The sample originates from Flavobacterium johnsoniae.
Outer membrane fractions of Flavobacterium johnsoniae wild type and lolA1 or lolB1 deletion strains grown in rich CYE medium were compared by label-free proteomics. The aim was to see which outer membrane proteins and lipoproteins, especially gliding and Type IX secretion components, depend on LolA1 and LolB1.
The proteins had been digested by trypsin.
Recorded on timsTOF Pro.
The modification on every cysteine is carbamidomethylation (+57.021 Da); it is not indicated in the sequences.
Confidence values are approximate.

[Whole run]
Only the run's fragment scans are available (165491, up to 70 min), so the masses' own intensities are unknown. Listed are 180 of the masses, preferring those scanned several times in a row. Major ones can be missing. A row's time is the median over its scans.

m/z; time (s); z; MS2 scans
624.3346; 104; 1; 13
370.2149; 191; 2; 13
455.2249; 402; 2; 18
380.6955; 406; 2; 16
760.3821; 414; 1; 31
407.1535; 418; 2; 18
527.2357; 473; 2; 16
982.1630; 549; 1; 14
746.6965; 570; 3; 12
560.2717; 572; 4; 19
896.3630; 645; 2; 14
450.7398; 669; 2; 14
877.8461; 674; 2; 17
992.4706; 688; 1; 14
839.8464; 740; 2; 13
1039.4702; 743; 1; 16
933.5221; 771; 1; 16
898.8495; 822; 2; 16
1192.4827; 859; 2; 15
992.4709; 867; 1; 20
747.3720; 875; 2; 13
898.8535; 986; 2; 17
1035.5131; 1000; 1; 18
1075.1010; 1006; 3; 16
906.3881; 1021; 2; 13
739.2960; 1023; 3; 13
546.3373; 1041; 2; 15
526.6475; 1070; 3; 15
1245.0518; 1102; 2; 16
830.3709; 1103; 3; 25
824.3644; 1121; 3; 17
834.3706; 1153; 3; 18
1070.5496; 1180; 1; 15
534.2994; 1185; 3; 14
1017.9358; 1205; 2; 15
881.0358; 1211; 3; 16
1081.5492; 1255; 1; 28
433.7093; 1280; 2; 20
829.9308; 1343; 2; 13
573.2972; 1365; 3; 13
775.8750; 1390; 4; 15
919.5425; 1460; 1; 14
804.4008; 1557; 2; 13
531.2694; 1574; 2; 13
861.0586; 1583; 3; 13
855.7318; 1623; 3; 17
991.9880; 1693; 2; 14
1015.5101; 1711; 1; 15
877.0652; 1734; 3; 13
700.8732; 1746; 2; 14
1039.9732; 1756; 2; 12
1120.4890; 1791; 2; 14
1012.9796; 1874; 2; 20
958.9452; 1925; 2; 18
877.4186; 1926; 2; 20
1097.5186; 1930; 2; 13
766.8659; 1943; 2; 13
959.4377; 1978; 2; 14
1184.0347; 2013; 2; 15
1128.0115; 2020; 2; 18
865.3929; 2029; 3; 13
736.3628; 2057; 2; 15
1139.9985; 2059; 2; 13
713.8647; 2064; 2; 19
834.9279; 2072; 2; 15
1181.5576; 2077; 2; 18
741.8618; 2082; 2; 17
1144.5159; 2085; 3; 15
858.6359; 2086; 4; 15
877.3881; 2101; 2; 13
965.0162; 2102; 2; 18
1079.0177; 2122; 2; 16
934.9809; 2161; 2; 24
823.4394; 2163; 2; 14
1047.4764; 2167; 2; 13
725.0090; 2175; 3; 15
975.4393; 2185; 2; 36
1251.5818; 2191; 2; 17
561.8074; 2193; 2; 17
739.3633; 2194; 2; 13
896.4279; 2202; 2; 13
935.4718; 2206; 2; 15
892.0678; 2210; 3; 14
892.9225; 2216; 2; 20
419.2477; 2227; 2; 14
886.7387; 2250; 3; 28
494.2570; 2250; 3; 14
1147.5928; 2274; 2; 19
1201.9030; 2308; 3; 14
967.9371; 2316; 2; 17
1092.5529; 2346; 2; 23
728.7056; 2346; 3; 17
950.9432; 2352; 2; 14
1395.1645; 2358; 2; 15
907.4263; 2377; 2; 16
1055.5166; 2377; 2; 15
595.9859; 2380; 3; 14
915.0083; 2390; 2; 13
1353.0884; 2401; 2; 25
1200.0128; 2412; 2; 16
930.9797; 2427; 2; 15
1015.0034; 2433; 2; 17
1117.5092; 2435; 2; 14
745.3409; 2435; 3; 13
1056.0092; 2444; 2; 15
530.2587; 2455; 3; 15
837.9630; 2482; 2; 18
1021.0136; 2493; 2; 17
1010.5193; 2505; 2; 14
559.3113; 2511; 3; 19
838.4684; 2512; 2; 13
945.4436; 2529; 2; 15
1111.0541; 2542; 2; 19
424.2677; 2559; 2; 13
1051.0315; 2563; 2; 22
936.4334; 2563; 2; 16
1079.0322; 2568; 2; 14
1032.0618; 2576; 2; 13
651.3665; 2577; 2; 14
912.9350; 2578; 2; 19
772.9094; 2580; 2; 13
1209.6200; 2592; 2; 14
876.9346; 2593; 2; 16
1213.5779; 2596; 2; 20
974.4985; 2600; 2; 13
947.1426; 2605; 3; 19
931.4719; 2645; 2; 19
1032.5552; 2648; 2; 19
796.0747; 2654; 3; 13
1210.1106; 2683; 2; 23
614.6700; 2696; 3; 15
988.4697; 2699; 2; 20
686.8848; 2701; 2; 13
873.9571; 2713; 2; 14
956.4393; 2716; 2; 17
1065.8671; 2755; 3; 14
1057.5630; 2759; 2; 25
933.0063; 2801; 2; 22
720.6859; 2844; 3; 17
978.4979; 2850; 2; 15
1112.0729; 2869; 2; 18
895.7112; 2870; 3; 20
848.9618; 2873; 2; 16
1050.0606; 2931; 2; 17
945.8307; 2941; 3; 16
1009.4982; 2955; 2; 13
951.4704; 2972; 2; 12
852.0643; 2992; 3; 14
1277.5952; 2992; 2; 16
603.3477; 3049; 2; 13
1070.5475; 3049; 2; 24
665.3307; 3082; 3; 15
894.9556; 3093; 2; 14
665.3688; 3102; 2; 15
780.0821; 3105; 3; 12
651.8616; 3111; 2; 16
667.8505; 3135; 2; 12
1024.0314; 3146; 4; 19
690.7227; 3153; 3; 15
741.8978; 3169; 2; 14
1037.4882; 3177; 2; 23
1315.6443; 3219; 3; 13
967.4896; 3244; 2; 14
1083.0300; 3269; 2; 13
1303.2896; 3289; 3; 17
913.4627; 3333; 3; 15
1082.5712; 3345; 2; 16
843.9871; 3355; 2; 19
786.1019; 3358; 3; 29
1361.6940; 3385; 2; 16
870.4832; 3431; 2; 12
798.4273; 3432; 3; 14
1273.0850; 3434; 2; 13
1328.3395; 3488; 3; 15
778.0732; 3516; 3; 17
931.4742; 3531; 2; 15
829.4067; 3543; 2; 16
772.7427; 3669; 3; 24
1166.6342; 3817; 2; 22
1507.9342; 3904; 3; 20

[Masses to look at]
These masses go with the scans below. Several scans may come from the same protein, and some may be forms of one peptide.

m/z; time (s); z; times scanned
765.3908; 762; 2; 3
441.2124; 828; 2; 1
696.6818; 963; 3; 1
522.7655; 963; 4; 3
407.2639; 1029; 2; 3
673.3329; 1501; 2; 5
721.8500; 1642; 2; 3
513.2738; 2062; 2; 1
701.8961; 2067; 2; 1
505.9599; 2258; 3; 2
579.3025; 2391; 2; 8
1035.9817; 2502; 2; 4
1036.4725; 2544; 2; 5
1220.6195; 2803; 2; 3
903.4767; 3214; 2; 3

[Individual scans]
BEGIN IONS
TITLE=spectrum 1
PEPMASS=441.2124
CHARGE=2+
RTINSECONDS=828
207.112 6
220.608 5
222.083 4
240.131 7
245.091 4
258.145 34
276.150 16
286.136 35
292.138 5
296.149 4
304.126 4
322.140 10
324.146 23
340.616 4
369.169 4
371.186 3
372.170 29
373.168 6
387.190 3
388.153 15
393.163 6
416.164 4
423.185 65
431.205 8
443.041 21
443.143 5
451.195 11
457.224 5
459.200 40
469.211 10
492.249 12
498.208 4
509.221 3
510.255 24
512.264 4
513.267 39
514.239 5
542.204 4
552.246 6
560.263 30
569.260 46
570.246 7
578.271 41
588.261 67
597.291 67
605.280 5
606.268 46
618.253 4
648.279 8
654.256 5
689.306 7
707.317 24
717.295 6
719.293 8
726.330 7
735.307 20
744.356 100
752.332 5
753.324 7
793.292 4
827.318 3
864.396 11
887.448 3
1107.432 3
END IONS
Explained peaks: y(2) +EK = 276.150 | y(4) +SF = 510.255 | y(5) +S = 597.291 | y(6) +F = 744.356 | b(3) +HFS = 372.170 | b(4) +S = 459.200 | b(5) +F = 606.268 | b(6) +E = 735.307 | y(2)-18 = 258.145 | y(4)-18 = 492.249 | b(5)-18 = 588.261 | b(6)-18 = 717.295 | a(4) = 431.205 | a(5) = 578.271 | a(6) = 707.317 | internal FSS = 322.140 | internal FSSF = 469.211
Peptide: HFSSFEK - 0.99

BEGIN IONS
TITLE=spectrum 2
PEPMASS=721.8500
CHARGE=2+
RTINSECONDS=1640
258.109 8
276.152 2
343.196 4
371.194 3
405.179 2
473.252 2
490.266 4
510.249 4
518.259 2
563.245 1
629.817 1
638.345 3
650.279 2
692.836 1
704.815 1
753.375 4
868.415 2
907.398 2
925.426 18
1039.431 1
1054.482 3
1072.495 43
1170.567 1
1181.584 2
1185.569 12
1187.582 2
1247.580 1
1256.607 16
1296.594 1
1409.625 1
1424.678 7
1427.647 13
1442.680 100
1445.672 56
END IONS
Explained peaks: y(2) +EK = 276.152 | y(4) +QN = 518.259 | y(9) = 1185.569 | b(7) = 925.426 | b(10) +QNE = 1296.594
Peptide: KEINNYYQNEK - 0.90

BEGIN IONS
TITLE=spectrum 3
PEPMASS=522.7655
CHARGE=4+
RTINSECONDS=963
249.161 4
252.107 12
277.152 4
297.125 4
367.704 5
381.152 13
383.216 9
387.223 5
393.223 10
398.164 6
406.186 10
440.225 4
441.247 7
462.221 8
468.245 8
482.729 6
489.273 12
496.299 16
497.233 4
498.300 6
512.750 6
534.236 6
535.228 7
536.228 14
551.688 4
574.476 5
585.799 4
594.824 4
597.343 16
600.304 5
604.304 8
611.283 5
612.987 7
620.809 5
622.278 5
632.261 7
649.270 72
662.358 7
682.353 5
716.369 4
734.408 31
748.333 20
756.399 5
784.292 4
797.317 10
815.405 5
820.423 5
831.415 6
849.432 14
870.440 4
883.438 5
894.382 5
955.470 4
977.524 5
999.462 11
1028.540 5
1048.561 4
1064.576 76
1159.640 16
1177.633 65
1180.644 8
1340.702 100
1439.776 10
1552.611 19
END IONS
Explained peaks: y(3) +HAR = 383.216 | y(4) +L = 496.299 | y(5) +T = 597.343 | y(6) +H = 734.408 | y(6)(2+) = 367.704 | y(7) +D = 849.432 | y(8) +K = 977.524 | y(8)(2+) = 489.273 | y(9) +S = 1064.576 | y(10) +I = 1177.633 | y(10)(3+) = 393.223 | y(11) +Y = 1340.702 | y(12) +V = 1439.776 | y(15)(2+) +GEN = 870.440 | y(16)(3+) +P = 612.987 | b(2) +HN = 252.107 | b(4) +PG = 406.186 | b(5) +E = 535.228 | b(6) +N = 649.270 | b(7) +V = 748.333 | b(9)(2+) +YI = 512.750 | y(7)-18 = 831.415 | y(10)-18 = 1159.640 | b(8)-17 = 894.382 | internal NPGE = 398.164 | internal PGENV = 497.233
Peptide: HNPGENVYISKDHTLHAR - 0.99

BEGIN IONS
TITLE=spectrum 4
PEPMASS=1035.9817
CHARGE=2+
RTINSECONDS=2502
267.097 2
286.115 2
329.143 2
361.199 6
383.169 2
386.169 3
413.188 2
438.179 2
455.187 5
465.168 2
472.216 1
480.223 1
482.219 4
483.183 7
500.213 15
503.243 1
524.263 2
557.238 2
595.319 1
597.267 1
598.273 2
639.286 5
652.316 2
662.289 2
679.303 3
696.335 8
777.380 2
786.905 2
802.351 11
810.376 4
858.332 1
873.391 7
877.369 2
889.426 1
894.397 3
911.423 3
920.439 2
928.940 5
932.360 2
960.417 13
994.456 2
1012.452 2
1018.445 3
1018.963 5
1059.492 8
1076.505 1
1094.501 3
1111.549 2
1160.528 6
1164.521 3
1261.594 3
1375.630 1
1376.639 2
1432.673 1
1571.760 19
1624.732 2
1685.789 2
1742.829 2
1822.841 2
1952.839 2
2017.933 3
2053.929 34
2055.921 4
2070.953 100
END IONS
Explained peaks: y(2) +WR = 361.199 | y(3) +Y = 524.263 | y(4) +D = 639.286 | y(5) +Y = 802.351 | y(6) +A = 873.391 | y(7) +S = 960.417 | y(8) +V = 1059.492 | y(9) +T = 1160.528 | y(10) +T = 1261.594 | y(11) +N = 1375.630 | y(13) +PV = 1571.760 | y(14) +N = 1685.789 | y(15) +G = 1742.829 | y(16)(2+) +N = 928.940 | b(3) +DVN = 329.143 | b(4) +G = 386.169 | b(5) +N = 500.213 | b(6) +P = 597.267 | b(7) +V = 696.335 | b(8) +N = 810.376 | b(9) +T = 911.423 | b(10) +T = 1012.452 | b(11) +V = 1111.549 | b(14) +SAY = 1432.673 | y(13)-18(2+) = 777.380 | b(5)-17 = 483.183 | b(7)-17 = 679.303 | b(9)-17 = 894.397 | b(10)-18 = 994.456 | b(11)-17 = 1094.501 | a(5) = 472.216 | prec = 2070.953 | internal NGN = 286.115 | internal NGNP = 383.169
Peptide: DVNGNPVNTTVSAYDYWR - 0.99

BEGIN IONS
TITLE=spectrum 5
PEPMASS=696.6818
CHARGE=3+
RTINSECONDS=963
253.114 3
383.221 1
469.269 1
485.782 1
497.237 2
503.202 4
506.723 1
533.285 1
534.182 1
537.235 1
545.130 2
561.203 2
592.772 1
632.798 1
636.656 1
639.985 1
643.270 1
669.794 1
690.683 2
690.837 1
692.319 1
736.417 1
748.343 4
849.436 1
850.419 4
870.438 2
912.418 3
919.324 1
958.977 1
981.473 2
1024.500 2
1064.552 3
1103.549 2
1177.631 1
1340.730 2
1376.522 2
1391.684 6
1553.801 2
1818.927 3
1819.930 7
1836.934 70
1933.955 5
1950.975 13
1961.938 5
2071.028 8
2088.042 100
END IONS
The same neutral mass as scan 3, at another charge and at about the same time. Shared peaks include that scan's b(7), y(3), y(7), y(9), y(10), y(11) and y(15)(2+).
Explained peaks: y(3) +HAR = 383.221 | y(7) = 849.436 | y(9) +SK = 1064.552 | y(10) +I = 1177.631 | y(11) +Y = 1340.730 | y(13) +NV = 1553.801 | y(15)(2+) +GE = 870.438 | y(16) +P = 1836.934 | y(17) +N = 1950.975 | b(7) = 748.343 | b(9) +YI = 1024.500 | y(16)-18 = 1818.927 | y(16)-17 = 1819.930 | y(17)-17 = 1933.955 | prec-18(3+) = 690.683 | prec = 2088.042 | internal PGENV = 497.237
Peptide: HNPGENVYISKDHTLHAR - 0.99

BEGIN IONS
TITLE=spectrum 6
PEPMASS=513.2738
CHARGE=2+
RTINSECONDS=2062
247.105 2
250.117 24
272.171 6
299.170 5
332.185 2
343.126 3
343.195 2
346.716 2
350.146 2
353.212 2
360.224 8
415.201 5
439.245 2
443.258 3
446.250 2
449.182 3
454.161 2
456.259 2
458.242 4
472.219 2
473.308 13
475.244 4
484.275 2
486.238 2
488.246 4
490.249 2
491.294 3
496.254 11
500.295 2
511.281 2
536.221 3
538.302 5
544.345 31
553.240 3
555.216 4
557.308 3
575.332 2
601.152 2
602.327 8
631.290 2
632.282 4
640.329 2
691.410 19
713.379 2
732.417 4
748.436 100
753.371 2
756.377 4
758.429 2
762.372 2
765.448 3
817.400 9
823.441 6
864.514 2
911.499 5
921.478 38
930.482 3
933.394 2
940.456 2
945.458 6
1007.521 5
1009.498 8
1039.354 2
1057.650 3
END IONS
Explained peaks: y(3) +NVK = 360.224 | y(4) +L = 473.308 | y(5) +A = 544.345 | y(6) +F = 691.410 | y(7) +G = 748.436 | y(8) +Y = 911.499 | b(5) = 553.240 | y(3)-17 = 343.195 | a(2) = 250.117 | internal ALN = 299.170
Peptide: NYGFALNVK - 0.99

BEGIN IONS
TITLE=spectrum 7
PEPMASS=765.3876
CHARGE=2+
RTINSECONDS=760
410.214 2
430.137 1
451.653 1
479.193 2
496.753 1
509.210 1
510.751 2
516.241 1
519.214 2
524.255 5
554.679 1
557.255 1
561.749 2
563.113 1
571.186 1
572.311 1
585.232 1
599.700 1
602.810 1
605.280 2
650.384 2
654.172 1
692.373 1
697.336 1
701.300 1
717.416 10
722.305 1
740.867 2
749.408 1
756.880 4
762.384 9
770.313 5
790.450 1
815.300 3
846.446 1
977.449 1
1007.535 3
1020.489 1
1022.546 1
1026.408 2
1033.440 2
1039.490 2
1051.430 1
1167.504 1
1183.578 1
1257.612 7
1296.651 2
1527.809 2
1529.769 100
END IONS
Explained peaks: y(11) = 1257.612 | b(4) = 410.214 | b(5) +N = 524.255 | b(10) = 1020.489 | b(10)(2+) = 510.751 | b(12) +YI = 1296.651 | prec-17(2+) = 756.880 | prec = 1529.769
Peptide: GSKHNPGENVYISK - 0.90

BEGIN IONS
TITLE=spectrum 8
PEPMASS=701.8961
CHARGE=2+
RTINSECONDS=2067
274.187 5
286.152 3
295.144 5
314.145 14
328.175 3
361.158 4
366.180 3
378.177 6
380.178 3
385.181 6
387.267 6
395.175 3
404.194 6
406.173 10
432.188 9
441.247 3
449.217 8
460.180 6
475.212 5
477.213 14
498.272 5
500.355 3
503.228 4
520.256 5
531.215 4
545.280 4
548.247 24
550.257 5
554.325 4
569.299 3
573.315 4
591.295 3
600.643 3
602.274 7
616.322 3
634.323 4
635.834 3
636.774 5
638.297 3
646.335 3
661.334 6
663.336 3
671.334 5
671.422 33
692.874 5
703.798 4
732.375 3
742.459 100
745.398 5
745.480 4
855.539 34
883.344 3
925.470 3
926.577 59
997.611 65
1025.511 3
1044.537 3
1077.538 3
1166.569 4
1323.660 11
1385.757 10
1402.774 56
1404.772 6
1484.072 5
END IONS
Explained peaks: y(2) +VR = 274.187 | y(3) +I = 387.267 | y(4) +I = 500.355 | y(6) +GN = 671.422 | y(7) +A = 742.459 | y(8) +I = 855.539 | y(9) +A = 926.577 | y(10) +A = 997.611 | b(4) = 406.173 | b(5) +A = 477.213 | b(6) +A = 548.247 | b(7) +I = 661.334 | b(8) +A = 732.375 | b(5)-17 = 460.180 | b(6)-17 = 531.215 | a(4) = 378.177 | a(5) = 449.217 | a(6) = 520.256 | prec = 1402.774 | internal GGQA = 314.145
Peptide: YGGQAAIAGNIIVR - 0.99

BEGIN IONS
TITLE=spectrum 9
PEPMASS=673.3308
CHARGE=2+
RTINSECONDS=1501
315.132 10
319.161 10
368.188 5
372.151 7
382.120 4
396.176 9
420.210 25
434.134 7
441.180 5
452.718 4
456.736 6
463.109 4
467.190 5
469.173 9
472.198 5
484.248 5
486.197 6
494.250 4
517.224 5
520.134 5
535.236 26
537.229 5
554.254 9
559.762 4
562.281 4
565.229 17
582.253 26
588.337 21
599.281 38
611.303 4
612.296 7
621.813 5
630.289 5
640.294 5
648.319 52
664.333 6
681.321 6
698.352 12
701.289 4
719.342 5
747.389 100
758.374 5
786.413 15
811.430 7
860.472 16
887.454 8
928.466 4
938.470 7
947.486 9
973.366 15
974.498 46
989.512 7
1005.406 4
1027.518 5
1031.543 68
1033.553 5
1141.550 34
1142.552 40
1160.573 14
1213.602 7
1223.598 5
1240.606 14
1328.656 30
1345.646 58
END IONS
Explained peaks: y(3) +N[Deamidated]GK = 319.161 | y(4) +T = 420.210 | y(5) +D = 535.236 | y(6) +L = 648.319 | y(7) +V = 747.389 | y(8) +I = 860.472 | y(10) +GN = 1031.543 | b(3) +DAQ = 315.132 | b(4) +G = 372.151 | b(5) +N = 486.197 | b(6) +I = 599.281 | b(7) +V = 698.352 | b(8) +L = 811.430 | b(10) +DT = 1027.518 | b(11) +N[Deamidated] = 1142.552 | y(5)-18 = 517.224 | y(12)-17 = 1213.602 | b(5)-17 = 469.173 | b(6)-17 = 582.253 | b(7)-17 = 681.321 | prec-18(2+) = 664.333
Peptide: DAQGNIVLDTN[Deamidated]GK - 0.90

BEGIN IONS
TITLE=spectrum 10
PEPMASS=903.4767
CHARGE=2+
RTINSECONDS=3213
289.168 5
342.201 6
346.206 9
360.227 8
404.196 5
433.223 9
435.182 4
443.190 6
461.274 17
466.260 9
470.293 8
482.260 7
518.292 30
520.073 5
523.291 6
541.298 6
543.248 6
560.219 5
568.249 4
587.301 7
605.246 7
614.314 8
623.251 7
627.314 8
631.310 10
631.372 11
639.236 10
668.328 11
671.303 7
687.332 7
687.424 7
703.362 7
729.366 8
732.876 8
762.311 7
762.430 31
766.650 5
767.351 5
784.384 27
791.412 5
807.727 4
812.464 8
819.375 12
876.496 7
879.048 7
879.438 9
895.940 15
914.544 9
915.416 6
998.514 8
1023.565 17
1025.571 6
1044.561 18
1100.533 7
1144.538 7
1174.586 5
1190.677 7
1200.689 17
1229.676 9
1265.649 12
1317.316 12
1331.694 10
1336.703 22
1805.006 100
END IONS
Explained peaks: y(4) = 461.274 | y(5) +G = 518.292 | y(6) +I = 631.372 | y(7) +M = 762.430 | y(11) = 1265.649 | y(12) +A = 1336.703 | y(13)(2+) +Q = 732.876 | b(3) +LDI = 342.201 | b(5) +QA = 541.298 | b(7) +NE = 784.384 | b(5)-18 = 523.291 | b(7)-17 = 767.351 | internal QANE = 443.190
Peptide: LDIQANEFLMIGNSLK - 0.99

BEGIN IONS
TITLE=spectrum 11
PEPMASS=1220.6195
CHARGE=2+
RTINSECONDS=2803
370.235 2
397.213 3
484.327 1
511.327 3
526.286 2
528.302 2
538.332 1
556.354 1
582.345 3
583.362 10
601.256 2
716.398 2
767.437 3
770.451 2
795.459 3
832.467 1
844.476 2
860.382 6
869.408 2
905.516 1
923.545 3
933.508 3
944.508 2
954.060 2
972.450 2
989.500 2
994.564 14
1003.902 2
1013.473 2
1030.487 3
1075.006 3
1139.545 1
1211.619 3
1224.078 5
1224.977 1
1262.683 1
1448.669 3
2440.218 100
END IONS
Explained peaks: y(3) +SYK = 397.213 | y(7) = 860.382 | y(9) +GL = 1030.487 | b(5) = 511.327 | b(8) +AGQ = 767.437 | b(10) +GV = 923.545 | b(11) +A = 994.564 | y(9)-17 = 1013.473 | b(10)-18 = 905.516 | b(14)-17 = 1262.683 | prec-18(2+) = 1211.619 | prec = 2440.218
Peptide: GNLIIAGQGVAPTSMGLSNDFSYK - 0.90

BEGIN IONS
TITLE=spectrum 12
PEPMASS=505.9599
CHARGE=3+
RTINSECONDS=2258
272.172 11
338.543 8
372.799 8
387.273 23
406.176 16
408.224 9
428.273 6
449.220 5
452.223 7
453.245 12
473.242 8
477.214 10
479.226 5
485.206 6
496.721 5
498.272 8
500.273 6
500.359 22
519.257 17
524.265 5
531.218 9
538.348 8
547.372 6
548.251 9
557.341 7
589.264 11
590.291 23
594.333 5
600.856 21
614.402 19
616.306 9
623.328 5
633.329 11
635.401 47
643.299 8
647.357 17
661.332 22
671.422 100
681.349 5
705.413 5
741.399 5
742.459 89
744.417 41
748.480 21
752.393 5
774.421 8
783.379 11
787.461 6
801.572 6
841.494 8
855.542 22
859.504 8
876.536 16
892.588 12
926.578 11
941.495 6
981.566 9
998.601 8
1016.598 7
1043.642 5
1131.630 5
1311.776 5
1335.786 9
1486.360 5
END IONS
Relative to scan 8, the neutral mass is about 113.08 Da heavier. Recurring here: that scan's y(3), y(4), y(6), y(7), y(8) and y(9). Moved by the same mass: that scan's b(4) to 519.257 (b(5) here), b(5) to 590.291 (b(6) here), b(6) to 661.332 (b(7) here), b(7) to 774.421 (b(8) here).
Explained peaks: y(3) +IVR = 387.273 | y(4) +I = 500.359 | y(5) +N = 614.402 | y(6) +G = 671.422 | y(7) +A = 742.459 | y(8) +I = 855.542 | y(8)(2+) = 428.273 | y(9) +A = 926.578 | b(5) = 519.257 | b(6) +A = 590.291 | b(7) +A = 661.332 | b(8) +I = 774.421 | internal YGGQ = 406.176
Peptide: IYGGQAAIAGNIIVR - 0.99

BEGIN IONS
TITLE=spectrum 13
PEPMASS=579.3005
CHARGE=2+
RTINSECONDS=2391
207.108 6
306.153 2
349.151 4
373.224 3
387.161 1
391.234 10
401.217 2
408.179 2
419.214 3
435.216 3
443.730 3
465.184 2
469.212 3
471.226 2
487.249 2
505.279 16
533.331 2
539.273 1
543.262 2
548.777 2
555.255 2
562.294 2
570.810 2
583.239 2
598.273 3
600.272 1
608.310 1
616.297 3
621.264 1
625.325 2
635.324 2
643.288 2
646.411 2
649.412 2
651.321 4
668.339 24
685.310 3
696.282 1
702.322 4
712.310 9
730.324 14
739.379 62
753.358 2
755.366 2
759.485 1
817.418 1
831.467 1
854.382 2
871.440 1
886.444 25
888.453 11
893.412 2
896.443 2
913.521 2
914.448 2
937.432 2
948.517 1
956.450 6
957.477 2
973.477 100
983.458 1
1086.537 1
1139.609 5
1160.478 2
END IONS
Explained peaks: y(3) +FPK = 391.234 | y(4) +N = 505.279 | y(5) +Y = 668.339 | y(6) +A = 739.379 | y(7) +F = 886.444 | y(7)(2+) = 443.730 | y(8) +S = 973.477 | y(8)(2+) = 487.249 | b(8) = 914.448 | y(3)-18 = 373.224 | y(5)-17 = 651.321 | y(7)-17(2+) = 435.216 | y(8)-17 = 956.450 | b(4)-18 = 401.217 | b(6)-18 = 635.324 | b(8)-18 = 896.443 | internal AYN = 349.151 | internal SFAY = 469.212
Peptide: AISFAYNFPK - 0.99

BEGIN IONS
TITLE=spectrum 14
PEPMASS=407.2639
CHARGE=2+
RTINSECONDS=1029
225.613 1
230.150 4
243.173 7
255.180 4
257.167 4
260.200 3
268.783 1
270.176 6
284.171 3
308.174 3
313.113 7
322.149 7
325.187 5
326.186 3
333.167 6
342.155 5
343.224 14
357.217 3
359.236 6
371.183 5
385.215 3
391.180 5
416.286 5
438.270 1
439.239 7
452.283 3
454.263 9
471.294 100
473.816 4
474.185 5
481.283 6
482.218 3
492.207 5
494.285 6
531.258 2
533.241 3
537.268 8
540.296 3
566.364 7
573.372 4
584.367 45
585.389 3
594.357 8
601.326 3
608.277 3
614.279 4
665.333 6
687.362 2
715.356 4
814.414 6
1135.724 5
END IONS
Explained peaks: y(2) +LK = 260.200 | y(4) +PN = 471.294 | y(5) +I = 584.367 | b(2) +TK = 230.150 | y(2)-17 = 243.173 | y(3)-17 = 357.217 | y(4)-17 = 454.263 | internal IPN = 325.187 | internal IPNL = 438.270
Peptide: TKIPNLK - 0.85

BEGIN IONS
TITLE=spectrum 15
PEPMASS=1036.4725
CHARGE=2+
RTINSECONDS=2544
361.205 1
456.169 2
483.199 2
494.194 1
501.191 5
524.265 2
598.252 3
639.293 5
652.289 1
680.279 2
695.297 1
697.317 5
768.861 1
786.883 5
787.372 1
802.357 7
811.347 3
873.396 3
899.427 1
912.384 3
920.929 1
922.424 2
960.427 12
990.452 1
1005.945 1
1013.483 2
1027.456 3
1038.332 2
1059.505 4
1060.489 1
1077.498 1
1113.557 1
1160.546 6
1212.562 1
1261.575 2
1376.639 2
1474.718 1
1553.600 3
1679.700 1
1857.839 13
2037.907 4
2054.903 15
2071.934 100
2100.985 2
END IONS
Against scan 4, the neutral mass is about 0.98 Da heavier. The peaks in common include that scan's y(3), y(4), y(5), y(6), y(7), y(8), y(9) and y(10). Shifted by that mass: that scan's b(5) to 501.191, b(6) to 598.252, b(7) to 697.317, b(8) to 811.347.
Explained peaks: y(2) +WR = 361.205 | y(3) +Y = 524.265 | y(4) +D = 639.293 | y(5) +Y = 802.357 | y(6) +A = 873.396 | y(7) +S = 960.427 | y(8) +V = 1059.505 | y(9) +T = 1160.546 | y(10) +T = 1261.575 | y(12) +VN = 1474.718 | y(16) = 1857.839 | b(5) = 501.191 | b(6) +P = 598.252 | b(7) +V = 697.317 | b(8) +N = 811.347 | y(16)-17(2+) = 920.929 | b(7)-17 = 680.279 | prec-18(2+) = 1027.456
Peptide: DVN[Deamidated]GNPVNTTVSAYDYWR - 0.85; or DVNGN[Deamidated]PVNTTVSAYDYWR - 0.10
The doubt is over which residue is modified.

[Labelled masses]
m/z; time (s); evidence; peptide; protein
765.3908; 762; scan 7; GSKHNPGENVYISK; rpmA
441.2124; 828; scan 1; HFSSFEK; Haloacid dehalogenase domain protein hydrolase (A5FLL7)
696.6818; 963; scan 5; HNPGENVYISKDHTLHAR; rpmA
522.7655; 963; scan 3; HNPGENVYISKDHTLHAR; rpmA
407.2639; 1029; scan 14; TKIPNLK; Haloacid dehalogenase domain protein hydrolase (A5FLL7)
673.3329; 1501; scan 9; DAQGNIVLDTN[Deamidated]GK; SusC-like TonB-dependent receptor (A5FGE4)
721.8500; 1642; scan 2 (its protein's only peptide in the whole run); KEINNYYQNEK; Uncharacterized protein (A0A1J7CT60) (rests on one peptide)
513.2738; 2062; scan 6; NYGFALNVK; SusC-like TonB-dependent receptor (A5FGE4)
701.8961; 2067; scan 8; YGGQAAIAGNIIVR; rpmA
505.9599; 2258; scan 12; IYGGQAAIAGNIIVR; rpmA
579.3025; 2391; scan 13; AISFAYNFPK; SusC-like TonB-dependent receptor (A5FGE4)
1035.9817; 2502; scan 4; DVNGNPVNTTVSAYDYWR; SusC-like TonB-dependent receptor (A5FGE4)
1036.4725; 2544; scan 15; DVN[Deamidated]GNPVNTTVSAYDYWR (site uncertain); SusC-like TonB-dependent receptor (A5FGE4)
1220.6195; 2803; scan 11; GNLIIAGQGVAPTSMGLSNDFSYK; SusC-like TonB-dependent receptor (A5FGE4)
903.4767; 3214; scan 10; LDIQANEFLMIGNSLK; Haloacid dehalogenase domain protein hydrolase (A5FLL7)

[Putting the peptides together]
- Scans 1, 10 and 14: 3 peptides of Haloacid dehalogenase domain protein hydrolase (Fjoh_0862, A5FLL7). These scans cover residues 5-11, 170-185 and 220-226 of its 235 residues.
- Scans 3, 5, 7, 8 and 12: 4 peptides of Large ribosomal subunit protein bL27 (rpmA, A5FJP6). These scans cover residues 25-39 and 42-62 of its 86 residues.
- Scans 4, 6, 9, 11, 13 and 15: 5 peptides of SusC-like TonB-dependent receptor (Fjoh_2711, A5FGE4). These scans cover residues 837-849, 853-876, 923-940, 960-969 and 1023-1031 of its 1032 residues.